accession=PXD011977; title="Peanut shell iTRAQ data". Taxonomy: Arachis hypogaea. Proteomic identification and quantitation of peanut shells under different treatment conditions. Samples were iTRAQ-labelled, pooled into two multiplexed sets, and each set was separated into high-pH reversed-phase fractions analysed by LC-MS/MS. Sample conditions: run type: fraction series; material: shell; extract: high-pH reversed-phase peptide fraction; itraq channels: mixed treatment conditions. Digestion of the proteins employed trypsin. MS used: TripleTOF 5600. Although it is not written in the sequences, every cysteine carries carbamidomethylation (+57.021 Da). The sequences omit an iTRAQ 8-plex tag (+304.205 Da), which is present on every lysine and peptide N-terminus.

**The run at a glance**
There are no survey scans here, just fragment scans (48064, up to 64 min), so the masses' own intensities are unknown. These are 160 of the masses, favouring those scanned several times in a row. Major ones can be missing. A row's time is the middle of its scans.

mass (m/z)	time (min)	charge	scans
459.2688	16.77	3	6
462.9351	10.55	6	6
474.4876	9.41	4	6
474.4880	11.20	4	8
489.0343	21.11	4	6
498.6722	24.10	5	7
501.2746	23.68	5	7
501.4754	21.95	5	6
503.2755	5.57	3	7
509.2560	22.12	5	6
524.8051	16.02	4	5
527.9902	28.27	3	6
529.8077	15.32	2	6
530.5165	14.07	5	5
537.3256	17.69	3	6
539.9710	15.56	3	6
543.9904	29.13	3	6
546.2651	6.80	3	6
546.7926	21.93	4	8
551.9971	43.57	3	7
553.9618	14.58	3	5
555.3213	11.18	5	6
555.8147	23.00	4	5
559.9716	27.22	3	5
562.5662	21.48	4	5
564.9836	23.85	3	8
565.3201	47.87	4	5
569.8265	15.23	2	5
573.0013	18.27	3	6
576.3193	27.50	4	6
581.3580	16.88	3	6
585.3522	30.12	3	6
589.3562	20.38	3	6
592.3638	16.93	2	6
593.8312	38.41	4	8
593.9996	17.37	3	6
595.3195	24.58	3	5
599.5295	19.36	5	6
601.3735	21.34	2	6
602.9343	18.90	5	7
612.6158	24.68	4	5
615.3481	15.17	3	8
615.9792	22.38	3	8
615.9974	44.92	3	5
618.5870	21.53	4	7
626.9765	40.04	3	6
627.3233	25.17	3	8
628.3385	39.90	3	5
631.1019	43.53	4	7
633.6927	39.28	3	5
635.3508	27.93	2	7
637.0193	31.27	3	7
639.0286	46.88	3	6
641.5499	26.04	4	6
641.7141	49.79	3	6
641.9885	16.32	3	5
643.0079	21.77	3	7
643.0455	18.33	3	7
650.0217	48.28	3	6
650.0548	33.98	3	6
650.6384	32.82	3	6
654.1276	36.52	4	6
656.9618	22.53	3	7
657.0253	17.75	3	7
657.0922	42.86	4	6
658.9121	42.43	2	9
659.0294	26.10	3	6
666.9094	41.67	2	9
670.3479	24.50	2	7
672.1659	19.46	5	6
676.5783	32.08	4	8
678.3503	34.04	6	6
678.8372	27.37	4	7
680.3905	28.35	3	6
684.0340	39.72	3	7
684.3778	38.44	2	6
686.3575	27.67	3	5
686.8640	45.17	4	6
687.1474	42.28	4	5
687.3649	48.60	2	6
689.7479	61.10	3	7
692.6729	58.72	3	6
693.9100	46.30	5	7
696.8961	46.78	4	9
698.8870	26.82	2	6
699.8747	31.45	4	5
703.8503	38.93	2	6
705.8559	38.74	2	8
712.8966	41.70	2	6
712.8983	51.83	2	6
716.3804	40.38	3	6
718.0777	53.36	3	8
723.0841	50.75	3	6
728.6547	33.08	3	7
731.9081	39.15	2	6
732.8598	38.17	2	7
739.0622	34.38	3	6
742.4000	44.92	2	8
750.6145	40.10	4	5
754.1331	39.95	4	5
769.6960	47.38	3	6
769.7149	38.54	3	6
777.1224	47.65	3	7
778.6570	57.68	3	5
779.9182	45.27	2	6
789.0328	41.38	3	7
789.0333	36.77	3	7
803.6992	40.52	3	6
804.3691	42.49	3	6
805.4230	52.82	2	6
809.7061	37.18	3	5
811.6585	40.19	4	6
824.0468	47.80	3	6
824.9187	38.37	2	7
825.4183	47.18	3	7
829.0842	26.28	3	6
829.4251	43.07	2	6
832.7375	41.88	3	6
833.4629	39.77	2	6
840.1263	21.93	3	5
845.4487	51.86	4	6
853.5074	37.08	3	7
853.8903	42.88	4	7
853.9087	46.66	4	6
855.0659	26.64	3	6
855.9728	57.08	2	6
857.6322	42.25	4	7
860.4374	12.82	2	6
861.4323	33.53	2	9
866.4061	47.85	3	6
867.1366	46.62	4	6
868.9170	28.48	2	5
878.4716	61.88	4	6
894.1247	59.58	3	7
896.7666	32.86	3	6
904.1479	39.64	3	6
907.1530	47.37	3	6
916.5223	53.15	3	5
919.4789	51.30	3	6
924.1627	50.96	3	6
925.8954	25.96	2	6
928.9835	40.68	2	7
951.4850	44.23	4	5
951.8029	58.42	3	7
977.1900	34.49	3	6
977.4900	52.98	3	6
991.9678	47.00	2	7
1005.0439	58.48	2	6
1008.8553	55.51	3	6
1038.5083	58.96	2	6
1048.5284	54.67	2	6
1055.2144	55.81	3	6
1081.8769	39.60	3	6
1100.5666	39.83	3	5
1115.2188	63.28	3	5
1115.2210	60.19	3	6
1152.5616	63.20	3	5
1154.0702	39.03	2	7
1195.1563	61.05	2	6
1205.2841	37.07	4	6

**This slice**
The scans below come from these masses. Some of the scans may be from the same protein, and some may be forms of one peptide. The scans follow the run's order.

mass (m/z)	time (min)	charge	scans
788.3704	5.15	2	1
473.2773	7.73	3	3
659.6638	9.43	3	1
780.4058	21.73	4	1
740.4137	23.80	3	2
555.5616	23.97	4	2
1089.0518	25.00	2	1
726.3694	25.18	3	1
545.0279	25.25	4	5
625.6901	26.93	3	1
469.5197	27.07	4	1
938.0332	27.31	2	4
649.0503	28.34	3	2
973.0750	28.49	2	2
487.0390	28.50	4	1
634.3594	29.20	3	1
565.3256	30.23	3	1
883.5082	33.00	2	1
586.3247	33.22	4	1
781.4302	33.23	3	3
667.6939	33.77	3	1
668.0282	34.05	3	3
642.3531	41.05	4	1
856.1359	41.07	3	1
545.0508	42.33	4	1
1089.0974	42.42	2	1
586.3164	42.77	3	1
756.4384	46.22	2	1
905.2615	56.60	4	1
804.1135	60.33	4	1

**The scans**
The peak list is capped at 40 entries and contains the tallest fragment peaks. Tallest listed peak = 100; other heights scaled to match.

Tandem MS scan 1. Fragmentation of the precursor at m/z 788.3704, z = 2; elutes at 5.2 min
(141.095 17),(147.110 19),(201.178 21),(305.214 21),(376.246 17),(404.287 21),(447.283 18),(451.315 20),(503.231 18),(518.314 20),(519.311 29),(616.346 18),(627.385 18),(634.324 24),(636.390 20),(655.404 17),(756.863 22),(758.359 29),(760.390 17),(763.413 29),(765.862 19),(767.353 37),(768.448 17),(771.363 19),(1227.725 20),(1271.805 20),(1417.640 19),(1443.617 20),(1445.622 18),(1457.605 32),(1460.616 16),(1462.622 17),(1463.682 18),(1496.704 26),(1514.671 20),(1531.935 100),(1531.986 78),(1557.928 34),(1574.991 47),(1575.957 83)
Ion assignments: nothing assigned
ID: no confident match

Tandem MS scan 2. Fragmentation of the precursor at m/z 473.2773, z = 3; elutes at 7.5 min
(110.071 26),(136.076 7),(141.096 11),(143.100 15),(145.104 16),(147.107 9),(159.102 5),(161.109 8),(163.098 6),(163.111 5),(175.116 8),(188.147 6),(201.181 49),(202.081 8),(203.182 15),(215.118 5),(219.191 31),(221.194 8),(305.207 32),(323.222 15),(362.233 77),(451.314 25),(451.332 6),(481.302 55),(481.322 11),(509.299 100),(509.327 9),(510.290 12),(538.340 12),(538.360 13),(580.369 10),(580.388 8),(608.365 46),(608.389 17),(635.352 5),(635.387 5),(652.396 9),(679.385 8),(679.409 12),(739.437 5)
Ion assignments: 202.081 = int. SN, 362.233 = b1, 451.314 = y1, 481.302 = a2, 509.299 = b2, 538.360 = y2, 580.369 = a3, 608.365 = b3, 652.396 = y3, 679.409 = b4, 739.437 = y4
ID: GFVASNSK
Conf.: very high
Source protein: Elongation factor 1-alpha (Ahy_A09g041498, A0A445BD10)

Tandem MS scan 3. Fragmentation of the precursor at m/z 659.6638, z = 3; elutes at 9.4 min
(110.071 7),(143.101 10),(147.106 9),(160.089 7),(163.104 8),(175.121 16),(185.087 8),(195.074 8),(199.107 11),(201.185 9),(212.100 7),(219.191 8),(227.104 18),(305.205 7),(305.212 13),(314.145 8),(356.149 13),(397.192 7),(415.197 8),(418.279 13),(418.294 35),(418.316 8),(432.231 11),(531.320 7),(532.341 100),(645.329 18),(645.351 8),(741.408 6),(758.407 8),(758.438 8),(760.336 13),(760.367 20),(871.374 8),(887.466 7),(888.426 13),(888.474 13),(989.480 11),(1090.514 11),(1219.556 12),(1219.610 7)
Ion assignments: 175.121 = y1, 199.107 = int. PE-28, 227.104 = int. PE, 305.212 = tag ion, 356.149 = int. PEE, 415.197 = y3-17, 418.294 = b1, 532.341 = b2, 645.329 = y5, 741.408 = b4-17, 758.438 = b4, 760.367 = y6, 871.374 = y7-17, 887.466 = b5, 888.426 = y7, 989.480 = y8, 1090.514 = y9, 1219.556 = y10
ID: INPEETTQDNVQER
Conf.: very high
Source protein: Alpha-mannosidase (Ahy_A10g047800, A0A445B3J8)

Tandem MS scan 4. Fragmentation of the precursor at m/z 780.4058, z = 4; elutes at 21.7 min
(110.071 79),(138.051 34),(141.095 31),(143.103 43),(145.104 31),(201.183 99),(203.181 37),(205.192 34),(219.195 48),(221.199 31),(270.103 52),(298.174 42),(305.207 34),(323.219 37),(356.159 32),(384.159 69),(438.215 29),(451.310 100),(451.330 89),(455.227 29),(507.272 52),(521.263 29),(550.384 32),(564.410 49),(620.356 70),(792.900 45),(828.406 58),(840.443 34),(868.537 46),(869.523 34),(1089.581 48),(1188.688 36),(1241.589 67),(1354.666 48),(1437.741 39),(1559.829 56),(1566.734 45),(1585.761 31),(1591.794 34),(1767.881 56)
Ion assignments: 110.071 = immonium H, 451.310 = y1, 521.263 = b6^2, 550.384 = y2, 620.356 = b3, 792.900 = b11^2, 828.406 = b12^2, 868.537 = y5, 1241.589 = b8, 1354.666 = b9, 1566.734 = b11-18, 1591.794 = b12-64
ID: SVEM(ox)HHEALTEALPGDNVGFNVK
Conf.: high
Source protein: Elongation factor 1-alpha (Ahy_A09g041498, A0A445BD10)

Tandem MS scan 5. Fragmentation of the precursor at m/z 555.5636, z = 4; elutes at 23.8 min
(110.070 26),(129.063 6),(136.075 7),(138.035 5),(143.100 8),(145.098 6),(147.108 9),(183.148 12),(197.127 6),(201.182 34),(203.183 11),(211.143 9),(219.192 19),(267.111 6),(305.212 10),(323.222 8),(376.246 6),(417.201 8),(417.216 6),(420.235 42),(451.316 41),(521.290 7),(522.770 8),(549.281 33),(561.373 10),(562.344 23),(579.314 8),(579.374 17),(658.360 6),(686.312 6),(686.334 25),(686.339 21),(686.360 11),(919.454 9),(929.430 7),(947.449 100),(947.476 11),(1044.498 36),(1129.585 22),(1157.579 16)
Ion assignments: 110.070 = immonium H, 183.148 = int. PL-28, 211.143 = int. PL, 305.212 = tag ion, 420.235 = b1, 451.316 = y1, 521.290 = a2, 549.281 = b2, 562.344 = y2-17, 579.374 = y2, 686.339 = b3, 919.454 = a5, 929.430 = b5-18, 947.449 = b5, 1044.498 = b6, 1129.585 = a7, 1157.579 = b7
ID: DEHFNPLLEQIQK
Conf.: very high
Source protein: GOLD domain-containing protein (Ahy_A07g031016, A0A444YFW0)

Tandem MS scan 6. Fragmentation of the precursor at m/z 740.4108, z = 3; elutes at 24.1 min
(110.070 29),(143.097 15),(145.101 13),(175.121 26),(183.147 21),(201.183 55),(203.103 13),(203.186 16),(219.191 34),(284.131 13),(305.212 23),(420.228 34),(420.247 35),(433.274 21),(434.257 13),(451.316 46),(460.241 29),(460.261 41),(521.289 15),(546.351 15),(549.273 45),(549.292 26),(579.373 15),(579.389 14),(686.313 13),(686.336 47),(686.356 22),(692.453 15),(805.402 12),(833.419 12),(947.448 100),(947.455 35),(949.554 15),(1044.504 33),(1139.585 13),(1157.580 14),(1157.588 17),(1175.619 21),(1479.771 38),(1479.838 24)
Same neutral mass as scan 5, in a different charge state and at about the same time. The peaks in common include scan 5's b2, b3, b5, b6, b7, y1 and y2.
Ion assignments: 110.070 = immonium H, 305.212 = tag ion, 420.247 = b1, 451.316 = y1, 521.289 = a2, 549.273 = b2, 579.373 = y2, 686.336 = b3, 692.453 = y3, 833.419 = b4, 947.455 = b5, 949.554 = y5, 1044.504 = b6, 1139.585 = b7-18, 1157.588 = b7
ID: DEHFNPLLEQIQK
Conf.: very high
Source protein: GOLD domain-containing protein (Ahy_A07g031016, A0A444YFW0)

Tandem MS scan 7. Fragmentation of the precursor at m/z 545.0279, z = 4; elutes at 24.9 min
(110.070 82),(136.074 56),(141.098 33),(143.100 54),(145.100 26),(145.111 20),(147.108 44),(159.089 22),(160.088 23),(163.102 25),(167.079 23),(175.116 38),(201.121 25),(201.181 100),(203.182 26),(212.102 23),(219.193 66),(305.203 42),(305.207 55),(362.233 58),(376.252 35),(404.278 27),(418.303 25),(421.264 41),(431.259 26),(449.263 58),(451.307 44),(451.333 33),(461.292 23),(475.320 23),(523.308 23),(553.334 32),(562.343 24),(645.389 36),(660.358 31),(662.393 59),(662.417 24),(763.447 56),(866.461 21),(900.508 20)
Ion assignments: 110.070 = immonium H, 175.116 = y1, 362.233 = b1, 421.264 = a2, 431.259 = b2-18, 449.263 = b2, 660.358 = b4, 662.393 = y5, 763.447 = y6, 900.508 = y7
ID: GSPNIEMDEHTFLINR
Conf.: high
Source protein: phosphoenolpyruvate carboxykinase (ATP) (Ahy_A08g038631, A0A445BU86)

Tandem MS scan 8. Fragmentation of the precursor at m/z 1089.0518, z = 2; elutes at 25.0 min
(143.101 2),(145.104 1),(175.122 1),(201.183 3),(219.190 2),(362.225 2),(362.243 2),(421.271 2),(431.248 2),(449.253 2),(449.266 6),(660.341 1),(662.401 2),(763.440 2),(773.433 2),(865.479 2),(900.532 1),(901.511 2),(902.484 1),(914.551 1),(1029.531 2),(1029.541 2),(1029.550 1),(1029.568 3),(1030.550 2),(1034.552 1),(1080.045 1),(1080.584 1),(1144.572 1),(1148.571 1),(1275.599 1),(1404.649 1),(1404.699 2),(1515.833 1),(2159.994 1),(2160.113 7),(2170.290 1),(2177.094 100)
The same neutral mass as scan 7, at another charge and at about the same time. The peaks in common include scan 7's b2, y1, y5 and y6.
Ion assignments: 175.122 = y1, 421.271 = a2, 431.248 = b2-18, 449.266 = b2, 662.401 = y5, 763.440 = y6, 773.433 = b5, 902.484 = b6, 1029.550 = y8, 1080.045 = prec-18^2, 1144.572 = y9, 1148.571 = b8, 1275.599 = y10, 1404.649 = y11, 2177.094 = prec
ID: GSPNIEMDEHTFLINR
Conf.: high
Source protein: phosphoenolpyruvate carboxykinase (ATP) (Ahy_A08g038631, A0A445BU86)

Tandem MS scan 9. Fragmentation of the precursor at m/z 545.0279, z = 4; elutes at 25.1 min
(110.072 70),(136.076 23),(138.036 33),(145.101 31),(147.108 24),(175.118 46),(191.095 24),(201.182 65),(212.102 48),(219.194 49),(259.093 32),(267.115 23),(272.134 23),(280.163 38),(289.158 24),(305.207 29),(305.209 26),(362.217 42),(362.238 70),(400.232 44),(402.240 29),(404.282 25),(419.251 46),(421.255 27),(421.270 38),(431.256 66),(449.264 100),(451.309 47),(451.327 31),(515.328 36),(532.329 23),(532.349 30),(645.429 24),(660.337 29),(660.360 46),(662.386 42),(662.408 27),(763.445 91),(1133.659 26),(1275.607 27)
The same precursor as scan 7 and at about the same time. Recurring here: scan 7's b1, b2, b4, y1 and y6.
Ion assignments: 110.072 = immonium H, 175.118 = y1, 212.102 = int. PN, 272.134 = y2-17, 289.158 = y2, 305.209 = tag ion, 362.238 = b1, 402.240 = y3, 421.270 = a2, 431.256 = b2-18, 449.264 = b2, 515.328 = y4, 660.360 = b4, 763.445 = y6, 1275.607 = y10
ID: GSPNIEMDEHTFLINR
Conf.: very high
Source protein: phosphoenolpyruvate carboxykinase (ATP) (Ahy_A08g038631, A0A445BU86)

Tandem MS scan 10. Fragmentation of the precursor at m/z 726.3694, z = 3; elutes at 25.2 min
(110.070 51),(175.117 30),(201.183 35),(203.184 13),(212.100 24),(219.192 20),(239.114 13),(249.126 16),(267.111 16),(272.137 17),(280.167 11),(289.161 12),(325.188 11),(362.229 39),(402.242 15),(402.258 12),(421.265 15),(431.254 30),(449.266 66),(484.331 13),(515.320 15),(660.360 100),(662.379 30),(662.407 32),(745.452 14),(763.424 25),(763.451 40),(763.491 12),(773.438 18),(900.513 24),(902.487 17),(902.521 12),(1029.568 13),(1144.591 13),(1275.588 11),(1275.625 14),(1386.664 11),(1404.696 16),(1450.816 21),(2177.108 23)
The same neutral mass as scan 8, at another charge and at about the same time. Shared peaks include that scan's b5, b6, y1, y5, y6, y8, y9 and y10.
Ion assignments: 110.070 = immonium H, 175.117 = y1, 239.114 = int. HT, 267.111 = int. EH, 272.137 = y2-17, 289.161 = y2, 325.188 = int. PNI, 362.229 = b1, 402.242 = y3, 421.265 = a2, 431.254 = b2-18, 449.266 = b2, 515.320 = y4, 660.360 = b4, 662.407 = y5, 745.452 = a5, 763.451 = y6, 773.438 = b5, 900.513 = y7, 902.487 = b6, 1029.568 = y8, 1144.591 = y9, 1275.625 = y10, 1386.664 = y11-18
ID: GSPNIEMDEHTFLINR
Conf.: very high
Source protein: phosphoenolpyruvate carboxykinase (ATP) (Ahy_A08g038631, A0A445BU86)

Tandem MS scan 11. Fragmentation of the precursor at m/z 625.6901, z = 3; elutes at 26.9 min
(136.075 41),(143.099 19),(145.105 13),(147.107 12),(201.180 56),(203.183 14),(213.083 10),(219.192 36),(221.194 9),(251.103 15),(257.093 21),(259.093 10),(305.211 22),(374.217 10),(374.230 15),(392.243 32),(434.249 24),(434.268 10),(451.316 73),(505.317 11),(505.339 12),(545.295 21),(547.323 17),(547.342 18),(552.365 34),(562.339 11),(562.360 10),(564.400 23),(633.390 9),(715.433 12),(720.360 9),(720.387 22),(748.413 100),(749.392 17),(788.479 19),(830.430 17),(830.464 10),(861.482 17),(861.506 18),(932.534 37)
Ion assignments: 136.075 = immonium Y, 392.243 = b1, 451.316 = y1, 505.339 = b2, 552.365 = y2, 562.360 = b3, 633.390 = b4, 715.433 = y3, 748.413 = b5, 830.464 = y4, 861.506 = b6, 932.534 = b7
ID: SLGADLAIDYTK
Conf.: very high
Source protein: Enoyl reductase (ER) domain-containing protein (Ahy_B03g062760, A0A444ZV87)

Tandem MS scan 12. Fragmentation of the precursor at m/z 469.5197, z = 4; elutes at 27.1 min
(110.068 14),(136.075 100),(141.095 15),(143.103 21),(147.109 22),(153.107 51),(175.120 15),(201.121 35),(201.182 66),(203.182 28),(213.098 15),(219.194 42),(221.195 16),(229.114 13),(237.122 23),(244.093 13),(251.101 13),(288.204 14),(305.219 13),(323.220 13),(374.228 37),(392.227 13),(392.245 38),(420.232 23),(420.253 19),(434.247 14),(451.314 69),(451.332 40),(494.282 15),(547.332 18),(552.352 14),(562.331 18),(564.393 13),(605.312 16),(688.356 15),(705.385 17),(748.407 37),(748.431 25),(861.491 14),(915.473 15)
The same neutral mass as scan 11, in a different charge state and at about the same time. The peaks in common include that scan's b1, b5, b6 and y1.
Ion assignments: 136.075 = immonium Y, 244.093 = int. GAD, 392.245 = b1, 451.314 = y1, 748.407 = b5, 861.491 = b6
ID: SLGADLAIDYTK
Conf.: high
Source protein: Enoyl reductase (ER) domain-containing protein (Ahy_B03g062760, A0A444ZV87)

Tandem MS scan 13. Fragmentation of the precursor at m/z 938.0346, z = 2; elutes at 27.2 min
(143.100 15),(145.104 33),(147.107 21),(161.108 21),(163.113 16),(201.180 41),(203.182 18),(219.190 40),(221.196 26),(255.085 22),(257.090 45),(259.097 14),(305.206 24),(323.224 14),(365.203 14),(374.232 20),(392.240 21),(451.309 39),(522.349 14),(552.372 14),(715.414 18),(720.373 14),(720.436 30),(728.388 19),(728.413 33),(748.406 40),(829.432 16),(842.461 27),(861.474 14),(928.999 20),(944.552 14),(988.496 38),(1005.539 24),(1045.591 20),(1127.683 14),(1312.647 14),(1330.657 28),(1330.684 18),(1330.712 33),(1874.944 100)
Same neutral mass as scan 11, at another charge and at about the same time. The peaks in common include scan 11's b1, b5 and y2.
Ion assignments: 392.240 = b1, 552.372 = y2, 748.406 = b5, 1127.683 = y7
ID: SLGADLAIDYTK
Conf.: high
Source protein: Enoyl reductase (ER) domain-containing protein (Ahy_B03g062760, A0A444ZV87)

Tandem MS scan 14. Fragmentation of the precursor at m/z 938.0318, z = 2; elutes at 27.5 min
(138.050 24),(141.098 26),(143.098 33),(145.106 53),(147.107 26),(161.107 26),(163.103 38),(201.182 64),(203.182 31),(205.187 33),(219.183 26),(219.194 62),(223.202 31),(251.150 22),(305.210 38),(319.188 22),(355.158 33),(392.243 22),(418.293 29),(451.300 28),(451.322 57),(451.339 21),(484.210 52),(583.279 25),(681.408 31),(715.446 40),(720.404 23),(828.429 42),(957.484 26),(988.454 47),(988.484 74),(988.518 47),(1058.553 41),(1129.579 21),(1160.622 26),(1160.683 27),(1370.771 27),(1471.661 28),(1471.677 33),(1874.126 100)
Ion assignments: 305.210 = tag ion, 392.243 = b1, 451.322 = y1, 1370.771 = y10
ID: SLGADLAIDYTK
Conf.: high
Source protein: Enoyl reductase (ER) domain-containing protein (Ahy_B03g062760, A0A444ZV87)

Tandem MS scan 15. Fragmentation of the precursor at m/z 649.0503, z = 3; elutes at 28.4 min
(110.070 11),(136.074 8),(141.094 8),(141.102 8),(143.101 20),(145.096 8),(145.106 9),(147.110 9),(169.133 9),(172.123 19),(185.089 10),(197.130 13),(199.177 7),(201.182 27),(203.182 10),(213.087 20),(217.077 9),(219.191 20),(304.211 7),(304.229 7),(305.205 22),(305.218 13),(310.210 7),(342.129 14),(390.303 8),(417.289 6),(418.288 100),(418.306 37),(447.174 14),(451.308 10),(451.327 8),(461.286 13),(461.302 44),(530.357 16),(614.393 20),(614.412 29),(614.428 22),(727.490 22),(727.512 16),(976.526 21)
Ion assignments: 390.303 = a1, 447.174 = y4, 614.412 = b3, 727.512 = b4, 976.526 = y6
ID: IPVILEPKPDES
Conf.: high
Source protein: PDZ domain-containing protein (Ahy_A05g022569, A0A445D108)

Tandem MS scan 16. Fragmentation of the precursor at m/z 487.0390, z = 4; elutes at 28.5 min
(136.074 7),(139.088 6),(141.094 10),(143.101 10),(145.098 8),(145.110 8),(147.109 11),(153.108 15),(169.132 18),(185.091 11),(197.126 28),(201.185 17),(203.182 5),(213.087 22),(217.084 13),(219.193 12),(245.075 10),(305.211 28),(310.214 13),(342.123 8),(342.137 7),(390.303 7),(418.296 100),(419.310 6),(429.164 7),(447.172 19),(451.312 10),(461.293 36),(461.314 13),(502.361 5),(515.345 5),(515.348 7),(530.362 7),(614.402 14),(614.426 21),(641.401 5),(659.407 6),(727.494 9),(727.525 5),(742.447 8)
Ion assignments: 217.084 = y2-18, 305.211 = tag ion, 310.214 = int. PVI, 390.303 = a1, 418.296 = b1, 429.164 = y4-18, 447.172 = y4, 515.348 = b2, 659.407 = int. EPK, 727.494 = b4
ID: IPVILEPKPDES
Conf.: high
Source protein: PDZ domain-containing protein (Ahy_A05g022569, A0A445D108)

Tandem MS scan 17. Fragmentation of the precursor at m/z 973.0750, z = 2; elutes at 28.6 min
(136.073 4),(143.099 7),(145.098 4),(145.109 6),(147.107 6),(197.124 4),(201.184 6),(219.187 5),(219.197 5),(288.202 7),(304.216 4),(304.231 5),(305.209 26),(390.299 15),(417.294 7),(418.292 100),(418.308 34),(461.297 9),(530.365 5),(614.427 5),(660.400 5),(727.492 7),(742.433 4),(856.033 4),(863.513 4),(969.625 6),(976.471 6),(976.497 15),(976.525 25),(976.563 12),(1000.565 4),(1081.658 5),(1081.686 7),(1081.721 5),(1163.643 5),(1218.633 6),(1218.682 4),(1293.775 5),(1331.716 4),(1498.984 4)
Ion assignments: 390.299 = a1, 418.292 = b1, 614.427 = b3, 727.492 = b4, 742.433 = int. PKPD, 856.033 = b10^2, 969.625 = b6, 976.525 = y6, 1218.633 = y8, 1331.716 = y9, 1498.984 = b8
ID: IPVILEPKPDES
Conf.: very high
Source protein: PDZ domain-containing protein (Ahy_A05g022569, A0A445D108)

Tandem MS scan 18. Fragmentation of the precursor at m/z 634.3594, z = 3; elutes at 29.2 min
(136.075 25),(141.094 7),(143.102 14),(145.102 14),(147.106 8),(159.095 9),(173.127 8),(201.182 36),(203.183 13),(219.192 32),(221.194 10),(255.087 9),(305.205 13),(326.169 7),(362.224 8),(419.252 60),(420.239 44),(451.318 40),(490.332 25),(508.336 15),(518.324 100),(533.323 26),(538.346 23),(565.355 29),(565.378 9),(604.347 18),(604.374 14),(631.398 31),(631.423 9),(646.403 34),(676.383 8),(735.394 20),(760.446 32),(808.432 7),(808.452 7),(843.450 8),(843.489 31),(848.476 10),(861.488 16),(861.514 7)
Ion assignments: 419.252 = b1, 451.318 = y1, 490.332 = a2, 508.336 = y2, 518.324 = b2, 565.355 = y3, 631.398 = b3, 676.383 = y4-17, 760.446 = b4, 808.452 = y5, 843.489 = b5-18, 861.488 = b5
ID: NVIETVMDQGGK selected as M+2
Conf.: very high
Source protein: Glycosyltransferase N-terminal domain-containing protein (Ahy_A07g031574, A0A445C4C9)

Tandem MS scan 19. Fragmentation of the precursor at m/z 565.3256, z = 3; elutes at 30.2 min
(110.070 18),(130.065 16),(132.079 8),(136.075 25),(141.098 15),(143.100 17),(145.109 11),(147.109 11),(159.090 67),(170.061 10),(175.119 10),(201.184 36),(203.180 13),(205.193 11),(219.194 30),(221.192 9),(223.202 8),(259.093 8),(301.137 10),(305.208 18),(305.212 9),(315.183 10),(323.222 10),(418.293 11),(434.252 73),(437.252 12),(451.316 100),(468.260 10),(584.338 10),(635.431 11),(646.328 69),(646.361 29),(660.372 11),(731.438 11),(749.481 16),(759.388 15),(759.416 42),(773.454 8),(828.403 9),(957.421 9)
Ion assignments: 159.090 = immonium W, 305.212 = tag ion, 434.252 = b1, 451.316 = y1, 635.431 = y3, 646.328 = b3, 749.481 = y4, 759.416 = b4
ID: EPDIWNAIK
Conf.: very high
Source protein: phosphoenolpyruvate carboxykinase (ATP) (Ahy_A08g038631, A0A445BU86)

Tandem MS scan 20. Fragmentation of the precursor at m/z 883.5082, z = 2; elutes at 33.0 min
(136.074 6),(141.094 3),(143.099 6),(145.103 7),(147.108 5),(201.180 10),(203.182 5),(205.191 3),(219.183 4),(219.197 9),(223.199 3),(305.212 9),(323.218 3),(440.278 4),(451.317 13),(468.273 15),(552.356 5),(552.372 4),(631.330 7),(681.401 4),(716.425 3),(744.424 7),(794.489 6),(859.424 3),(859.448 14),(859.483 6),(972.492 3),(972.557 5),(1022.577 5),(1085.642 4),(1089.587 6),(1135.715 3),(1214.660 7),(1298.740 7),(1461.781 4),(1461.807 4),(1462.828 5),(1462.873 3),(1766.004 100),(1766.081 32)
Ion assignments: 136.074 = immonium Y, 305.212 = tag ion, 440.278 = a1, 451.317 = y1, 468.273 = b1, 552.372 = y2, 631.330 = b2, 681.401 = y3, 716.425 = a3, 744.424 = b3, 794.489 = y4, 859.448 = b4, 1214.660 = b7, 1298.740 = y8, 1766.004 = prec
ID: YYIDIIETK
Conf.: very high
Source protein: Ubiquitin fusion degradation protein (Ahy_B03g062462, A0A444ZU76)

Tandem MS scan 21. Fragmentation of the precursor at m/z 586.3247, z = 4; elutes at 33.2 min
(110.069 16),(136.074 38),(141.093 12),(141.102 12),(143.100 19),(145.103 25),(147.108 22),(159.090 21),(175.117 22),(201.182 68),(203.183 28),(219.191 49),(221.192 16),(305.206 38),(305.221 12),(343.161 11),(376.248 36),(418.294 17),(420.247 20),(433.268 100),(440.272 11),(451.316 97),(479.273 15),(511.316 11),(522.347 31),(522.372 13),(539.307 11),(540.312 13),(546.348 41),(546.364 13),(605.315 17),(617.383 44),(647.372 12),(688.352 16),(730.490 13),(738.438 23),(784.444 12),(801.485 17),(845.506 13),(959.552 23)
Ion assignments: 343.161 = int. LDN, 433.268 = b1, 451.316 = y1, 522.347 = y2, 546.348 = b2, 617.383 = b3, 730.490 = b4, 738.438 = y4, 845.506 = b5, 959.552 = b6
ID: QLALDNLEQFQSEAK
Conf.: very high
Source protein: Ribonuclease (Ahy_B08g089080, A0A444XWM2)

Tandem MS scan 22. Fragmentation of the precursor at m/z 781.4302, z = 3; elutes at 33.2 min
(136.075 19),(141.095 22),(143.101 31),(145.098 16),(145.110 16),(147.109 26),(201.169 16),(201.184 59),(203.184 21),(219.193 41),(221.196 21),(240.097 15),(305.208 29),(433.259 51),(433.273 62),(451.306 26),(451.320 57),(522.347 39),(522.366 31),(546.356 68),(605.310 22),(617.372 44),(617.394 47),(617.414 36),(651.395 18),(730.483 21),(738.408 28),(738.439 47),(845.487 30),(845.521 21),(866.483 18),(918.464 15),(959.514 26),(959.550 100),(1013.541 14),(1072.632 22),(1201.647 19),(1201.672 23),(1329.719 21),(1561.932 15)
The same neutral mass as scan 21, in a different charge state and at about the same time. Shared peaks include that scan's b2, b3, b4, b5, b6, y1, y2 and y4.
Ion assignments: 433.273 = b1, 451.320 = y1, 522.347 = y2, 546.356 = b2, 617.394 = b3, 651.395 = y3, 730.483 = b4, 738.439 = y4, 845.487 = b5, 866.483 = y5, 959.550 = b6, 1013.541 = y6, 1072.632 = b7, 1201.672 = b8, 1329.719 = b9
ID: QLALDNLEQFQSEAK
Conf.: very high
Source protein: Ribonuclease (Ahy_B08g089080, A0A444XWM2)

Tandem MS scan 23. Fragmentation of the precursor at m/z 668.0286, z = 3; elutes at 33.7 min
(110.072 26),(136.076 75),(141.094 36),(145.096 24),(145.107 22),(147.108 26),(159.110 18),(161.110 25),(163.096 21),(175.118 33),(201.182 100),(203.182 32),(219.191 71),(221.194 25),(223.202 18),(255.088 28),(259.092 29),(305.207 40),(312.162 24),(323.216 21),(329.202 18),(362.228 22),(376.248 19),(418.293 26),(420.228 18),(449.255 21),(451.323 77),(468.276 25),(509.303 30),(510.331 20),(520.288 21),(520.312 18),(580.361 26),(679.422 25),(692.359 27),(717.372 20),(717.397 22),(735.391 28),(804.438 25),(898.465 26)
Ion assignments: 136.076 = immonium Y, 175.118 = y1, 312.162 = y3-17, 520.312 = b3, 692.359 = y6, 717.372 = b5-18, 735.391 = b5, 898.465 = b6
ID: SGAQSYLANLSLYPGR selected as M+1
Conf.: low
Source protein: Protein COFACTOR ASSEMBLY OF COMPLEX C SUBUNIT B CCB4 (Ahy_A05g025534, A0A445D8Z6), if the peptide is right

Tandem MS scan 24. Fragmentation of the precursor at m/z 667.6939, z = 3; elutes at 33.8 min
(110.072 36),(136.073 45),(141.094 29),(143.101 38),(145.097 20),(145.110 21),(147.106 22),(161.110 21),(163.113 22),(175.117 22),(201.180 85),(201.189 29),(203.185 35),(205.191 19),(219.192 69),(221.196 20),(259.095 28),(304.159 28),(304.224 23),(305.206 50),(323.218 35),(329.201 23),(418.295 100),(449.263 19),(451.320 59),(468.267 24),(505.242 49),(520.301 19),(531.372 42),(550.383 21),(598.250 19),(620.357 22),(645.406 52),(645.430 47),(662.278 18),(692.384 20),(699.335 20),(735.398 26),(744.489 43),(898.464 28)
Ion assignments: 136.073 = immonium Y, 175.117 = y1, 449.263 = b2, 520.301 = b3, 692.384 = y6, 735.398 = b5, 898.464 = b6
ID: SGAQSYLANLSLYPGR
Conf.: high
Source protein: Protein COFACTOR ASSEMBLY OF COMPLEX C SUBUNIT B CCB4 (Ahy_A05g025534, A0A445D8Z6)

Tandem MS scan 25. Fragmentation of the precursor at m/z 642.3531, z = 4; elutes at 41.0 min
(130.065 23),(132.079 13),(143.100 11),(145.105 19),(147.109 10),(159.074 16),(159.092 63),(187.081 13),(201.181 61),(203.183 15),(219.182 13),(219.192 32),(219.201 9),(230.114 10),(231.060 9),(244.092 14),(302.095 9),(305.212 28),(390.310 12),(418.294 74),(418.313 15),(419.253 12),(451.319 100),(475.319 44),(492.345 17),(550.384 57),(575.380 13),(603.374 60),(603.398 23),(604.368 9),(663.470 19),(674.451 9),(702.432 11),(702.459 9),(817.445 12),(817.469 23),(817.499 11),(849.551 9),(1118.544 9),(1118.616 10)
Ion assignments: 159.074 = int. TG, 159.092 = immonium W, 230.114 = int. TGA, 231.060 = int. DD, 244.092 = int. DQ, 302.095 = int. DAD, 305.212 = tag ion, 418.294 = b1, 451.319 = y1, 475.319 = b2, 550.384 = y2, 575.380 = a3, 603.374 = b3, 663.470 = y3, 674.451 = a4, 702.432 = b4, 817.469 = b5, 849.551 = y4, 1118.544 = b8
ID: LGQVDADDQLTGAEWLVK
Conf.: very high
Source protein: Dipeptidyl peptidase (Ahy_A08g038010, A0A445BSD1)

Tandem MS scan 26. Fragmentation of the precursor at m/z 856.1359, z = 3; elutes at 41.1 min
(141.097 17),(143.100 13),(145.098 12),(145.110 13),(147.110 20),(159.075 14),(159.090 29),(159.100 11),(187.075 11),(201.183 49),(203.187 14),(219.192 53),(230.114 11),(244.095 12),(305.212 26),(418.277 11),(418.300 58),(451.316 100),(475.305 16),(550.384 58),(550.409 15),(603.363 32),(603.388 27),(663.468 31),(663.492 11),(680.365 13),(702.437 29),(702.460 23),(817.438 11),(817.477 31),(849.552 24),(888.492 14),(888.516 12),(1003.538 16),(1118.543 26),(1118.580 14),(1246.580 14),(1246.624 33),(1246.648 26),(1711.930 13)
Same neutral mass as scan 25, in a different charge state and at about the same time. The peaks in common include scan 25's b1, b3, b4, b5, y1, y2, y3 and y4.
Ion assignments: 159.090 = immonium W, 230.114 = int. TGA, 244.095 = int. DQ, 305.212 = tag ion, 418.300 = b1, 451.316 = y1, 550.384 = y2, 603.388 = b3, 663.468 = y3, 702.437 = b4, 817.477 = b5, 849.552 = y4, 888.516 = b6, 1003.538 = b7, 1118.580 = b8, 1246.624 = b9
ID: LGQVDADDQLTGAEWLVK
Conf.: very high
Source protein: Dipeptidyl peptidase (Ahy_A08g038010, A0A445BSD1)

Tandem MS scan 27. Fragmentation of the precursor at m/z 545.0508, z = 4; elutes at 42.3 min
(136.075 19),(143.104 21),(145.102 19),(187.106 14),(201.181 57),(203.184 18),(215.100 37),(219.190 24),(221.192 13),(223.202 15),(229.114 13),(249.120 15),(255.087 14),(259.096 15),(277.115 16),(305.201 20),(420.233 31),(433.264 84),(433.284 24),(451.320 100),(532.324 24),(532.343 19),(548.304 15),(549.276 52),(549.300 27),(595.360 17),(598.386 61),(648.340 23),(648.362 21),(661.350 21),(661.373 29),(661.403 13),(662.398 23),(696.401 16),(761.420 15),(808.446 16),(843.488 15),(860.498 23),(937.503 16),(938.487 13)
Ion assignments: 433.264 = b1, 451.320 = y1, 532.343 = b2, 598.386 = y2, 661.373 = b3, 808.446 = b4, 937.503 = b5
ID: QVEFETVDVDLFK
Conf.: very high
Source protein: glutathione transferase (Ahy_B10g101457, A0A444WZJ4)

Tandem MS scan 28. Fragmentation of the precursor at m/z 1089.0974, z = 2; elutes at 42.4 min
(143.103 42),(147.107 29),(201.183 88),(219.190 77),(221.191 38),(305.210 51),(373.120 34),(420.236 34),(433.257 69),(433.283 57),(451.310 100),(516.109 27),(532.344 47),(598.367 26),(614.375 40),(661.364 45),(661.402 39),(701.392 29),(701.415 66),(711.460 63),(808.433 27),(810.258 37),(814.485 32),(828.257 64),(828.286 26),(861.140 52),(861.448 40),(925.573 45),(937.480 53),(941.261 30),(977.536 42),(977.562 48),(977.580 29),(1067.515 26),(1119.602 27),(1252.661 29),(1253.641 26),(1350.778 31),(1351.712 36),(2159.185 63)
Ion assignments: 451.310 = y1, 532.344 = b2, 711.460 = y3, 925.573 = y5, 937.480 = b5, 1119.602 = b7-18, 1252.661 = b8, 1351.712 = b9
ID: QVEFETVDVDLFK
Conf.: very high
Source protein: glutathione transferase (Ahy_B10g101457, A0A444WZJ4)

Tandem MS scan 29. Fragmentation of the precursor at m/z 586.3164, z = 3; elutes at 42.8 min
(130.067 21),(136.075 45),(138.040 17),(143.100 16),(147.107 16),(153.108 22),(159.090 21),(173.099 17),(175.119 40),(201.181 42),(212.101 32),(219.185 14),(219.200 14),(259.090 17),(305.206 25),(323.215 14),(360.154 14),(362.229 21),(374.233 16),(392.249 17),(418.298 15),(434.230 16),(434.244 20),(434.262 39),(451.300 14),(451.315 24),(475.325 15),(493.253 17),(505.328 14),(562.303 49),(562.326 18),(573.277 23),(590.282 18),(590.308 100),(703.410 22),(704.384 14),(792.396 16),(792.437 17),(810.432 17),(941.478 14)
Ion assignments: 175.119 = y1, 434.262 = b1, 493.253 = y4, 573.277 = y5-17, 590.308 = y5, 810.432 = b4, 941.478 = b5
ID: EQFTMILPNFGR
Conf.: very high
Source protein: AAA+ ATPase domain-containing protein (Ahy_B03g067840, A0A445A7U7)

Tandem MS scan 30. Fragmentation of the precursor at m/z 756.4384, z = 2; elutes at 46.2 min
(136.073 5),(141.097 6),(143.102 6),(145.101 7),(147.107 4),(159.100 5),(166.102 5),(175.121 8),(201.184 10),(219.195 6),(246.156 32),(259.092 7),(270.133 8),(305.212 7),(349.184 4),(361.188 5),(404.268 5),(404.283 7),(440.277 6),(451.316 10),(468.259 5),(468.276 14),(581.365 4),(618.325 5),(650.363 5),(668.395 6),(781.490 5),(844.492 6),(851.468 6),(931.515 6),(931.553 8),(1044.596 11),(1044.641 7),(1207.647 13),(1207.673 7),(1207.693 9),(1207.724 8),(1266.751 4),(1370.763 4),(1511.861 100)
Ion assignments: 136.073 = immonium Y, 175.121 = y1, 246.156 = y2, 305.212 = tag ion, 361.188 = y3, 440.277 = a1, 468.276 = b1, 581.365 = b2, 618.325 = y6, 668.395 = b3, 781.490 = b4, 844.492 = y8, 931.515 = y9, 1044.596 = y10
ID: YLSLIGSLDAR
Conf.: very high
Source protein: Fungal lipase-like domain-containing protein (Ahy_A01g003684, A0A445ETZ4)

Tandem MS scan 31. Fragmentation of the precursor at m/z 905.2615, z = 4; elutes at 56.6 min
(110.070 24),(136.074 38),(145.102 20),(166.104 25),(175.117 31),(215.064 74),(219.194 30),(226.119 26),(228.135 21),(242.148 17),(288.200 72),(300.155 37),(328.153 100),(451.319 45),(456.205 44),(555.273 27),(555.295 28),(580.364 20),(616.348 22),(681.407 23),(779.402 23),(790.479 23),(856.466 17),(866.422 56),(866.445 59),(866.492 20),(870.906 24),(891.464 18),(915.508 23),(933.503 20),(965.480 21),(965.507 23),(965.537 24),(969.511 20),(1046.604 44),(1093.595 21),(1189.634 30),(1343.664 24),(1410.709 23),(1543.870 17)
Ion assignments: 451.319 = y1, 580.364 = y2, 681.407 = y3, 915.508 = b6-18, 1046.604 = b7
ID: SILNNSLPPNSSFIILPQINIEDLTEK
Conf.: low
Source protein: Glycosyltransferase (Ahy_B02g057912, A0A445ADB1), if the peptide is right

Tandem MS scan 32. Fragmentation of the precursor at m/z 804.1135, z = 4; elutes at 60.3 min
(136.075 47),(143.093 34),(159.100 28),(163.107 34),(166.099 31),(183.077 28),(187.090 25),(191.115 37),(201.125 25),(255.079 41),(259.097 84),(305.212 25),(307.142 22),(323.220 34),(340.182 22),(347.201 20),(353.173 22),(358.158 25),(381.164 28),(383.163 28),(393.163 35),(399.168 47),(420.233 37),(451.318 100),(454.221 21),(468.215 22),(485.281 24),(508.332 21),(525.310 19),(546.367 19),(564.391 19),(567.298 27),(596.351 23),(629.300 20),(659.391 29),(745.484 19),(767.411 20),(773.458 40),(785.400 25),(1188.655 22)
Ion assignments: nothing assigned
ID: unassigned

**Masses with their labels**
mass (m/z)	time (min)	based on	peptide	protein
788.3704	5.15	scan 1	unknown	-
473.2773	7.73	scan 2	GFVASNSK	Elongation factor 1-alpha (A0A445BD10)
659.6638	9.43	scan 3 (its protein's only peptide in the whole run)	INPEETTQDNVQER	Alpha-mannosidase (A0A445B3J8) (rests on one peptide)
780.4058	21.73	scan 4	SVEM(ox)HHEALTEALPGDNVGFNVK	Elongation factor 1-alpha (A0A445BD10)
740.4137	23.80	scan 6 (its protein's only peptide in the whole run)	DEHFNPLLEQIQK	GOLD domain-containing protein (A0A444YFW0) (rests on one peptide)
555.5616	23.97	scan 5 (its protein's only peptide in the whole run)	DEHFNPLLEQIQK	GOLD domain-containing protein (A0A444YFW0) (rests on one peptide)
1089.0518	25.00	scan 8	GSPNIEMDEHTFLINR	phosphoenolpyruvate carboxykinase (ATP) (A0A445BU86)
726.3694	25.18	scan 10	GSPNIEMDEHTFLINR	phosphoenolpyruvate carboxykinase (ATP) (A0A445BU86)
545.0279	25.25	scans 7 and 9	GSPNIEMDEHTFLINR	phosphoenolpyruvate carboxykinase (ATP) (A0A445BU86)
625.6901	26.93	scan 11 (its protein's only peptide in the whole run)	SLGADLAIDYTK	Enoyl reductase (ER) domain-containing protein (A0A444ZV87) (rests on one peptide)
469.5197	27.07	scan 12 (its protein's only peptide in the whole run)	SLGADLAIDYTK	Enoyl reductase (ER) domain-containing protein (A0A444ZV87) (rests on one peptide)
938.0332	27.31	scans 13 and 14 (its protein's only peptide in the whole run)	SLGADLAIDYTK	Enoyl reductase (ER) domain-containing protein (A0A444ZV87) (rests on one peptide)
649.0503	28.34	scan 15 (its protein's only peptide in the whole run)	IPVILEPKPDES	PDZ domain-containing protein (A0A445D108) (rests on one peptide)
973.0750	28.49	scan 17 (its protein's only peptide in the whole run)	IPVILEPKPDES	PDZ domain-containing protein (A0A445D108) (rests on one peptide)
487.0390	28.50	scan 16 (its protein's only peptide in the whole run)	IPVILEPKPDES	PDZ domain-containing protein (A0A445D108) (rests on one peptide)
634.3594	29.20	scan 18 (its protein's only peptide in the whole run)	NVIETVMDQGGK selected as M+2	Glycosyltransferase N-terminal domain-containing protein (A0A445C4C9) (rests on one peptide)
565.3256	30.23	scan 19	EPDIWNAIK	phosphoenolpyruvate carboxykinase (ATP) (A0A445BU86)
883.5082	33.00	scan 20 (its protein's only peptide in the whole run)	YYIDIIETK	Ubiquitin fusion degradation protein (A0A444ZU76) (rests on one peptide)
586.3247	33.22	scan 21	QLALDNLEQFQSEAK	Ribonuclease (A0A444XWM2)
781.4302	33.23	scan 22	QLALDNLEQFQSEAK	Ribonuclease (A0A444XWM2)
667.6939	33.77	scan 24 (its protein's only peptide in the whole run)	SGAQSYLANLSLYPGR	Protein COFACTOR ASSEMBLY OF COMPLEX C SUBUNIT B CCB4 (A0A445D8Z6) (rests on one peptide)
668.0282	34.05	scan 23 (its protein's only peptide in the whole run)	SGAQSYLANLSLYPGR selected as M+1 (only a guess)	Protein COFACTOR ASSEMBLY OF COMPLEX C SUBUNIT B CCB4 (A0A445D8Z6), if the peptide is right (rests on one peptide)
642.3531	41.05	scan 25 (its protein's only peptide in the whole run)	LGQVDADDQLTGAEWLVK	Dipeptidyl peptidase (A0A445BSD1) (rests on one peptide)
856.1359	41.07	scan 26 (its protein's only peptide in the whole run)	LGQVDADDQLTGAEWLVK	Dipeptidyl peptidase (A0A445BSD1) (rests on one peptide)
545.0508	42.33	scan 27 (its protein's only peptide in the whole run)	QVEFETVDVDLFK	glutathione transferase (A0A444WZJ4) (rests on one peptide)
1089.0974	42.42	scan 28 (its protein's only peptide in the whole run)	QVEFETVDVDLFK	glutathione transferase (A0A444WZJ4) (rests on one peptide)
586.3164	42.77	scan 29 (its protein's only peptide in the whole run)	EQFTMILPNFGR	AAA+ ATPase domain-containing protein (A0A445A7U7) (rests on one peptide)
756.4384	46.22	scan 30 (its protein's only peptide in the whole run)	YLSLIGSLDAR	Fungal lipase-like domain-containing protein (A0A445ETZ4) (rests on one peptide)
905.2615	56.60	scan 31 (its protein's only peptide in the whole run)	SILNNSLPPNSSFIILPQINIEDLTEK (uncertain)	Glycosyltransferase (A0A445ADB1), if the peptide is right (rests on one peptide)
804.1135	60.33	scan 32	unknown	-

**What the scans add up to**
- Scans 2 and 4: 2 peptides of Elongation factor 1-alpha (Ahy_A09g041498, A0A445BD10). These scans cover residues 288-310 and 320-327 of its 456 residues.
- Scans 7, 8, 9, 10 and 19: 2 peptides of phosphoenolpyruvate carboxykinase (ATP) (Ahy_A08g038631, A0A445BU86). These scans cover residues 223-238 and 430-438 of its 703 residues.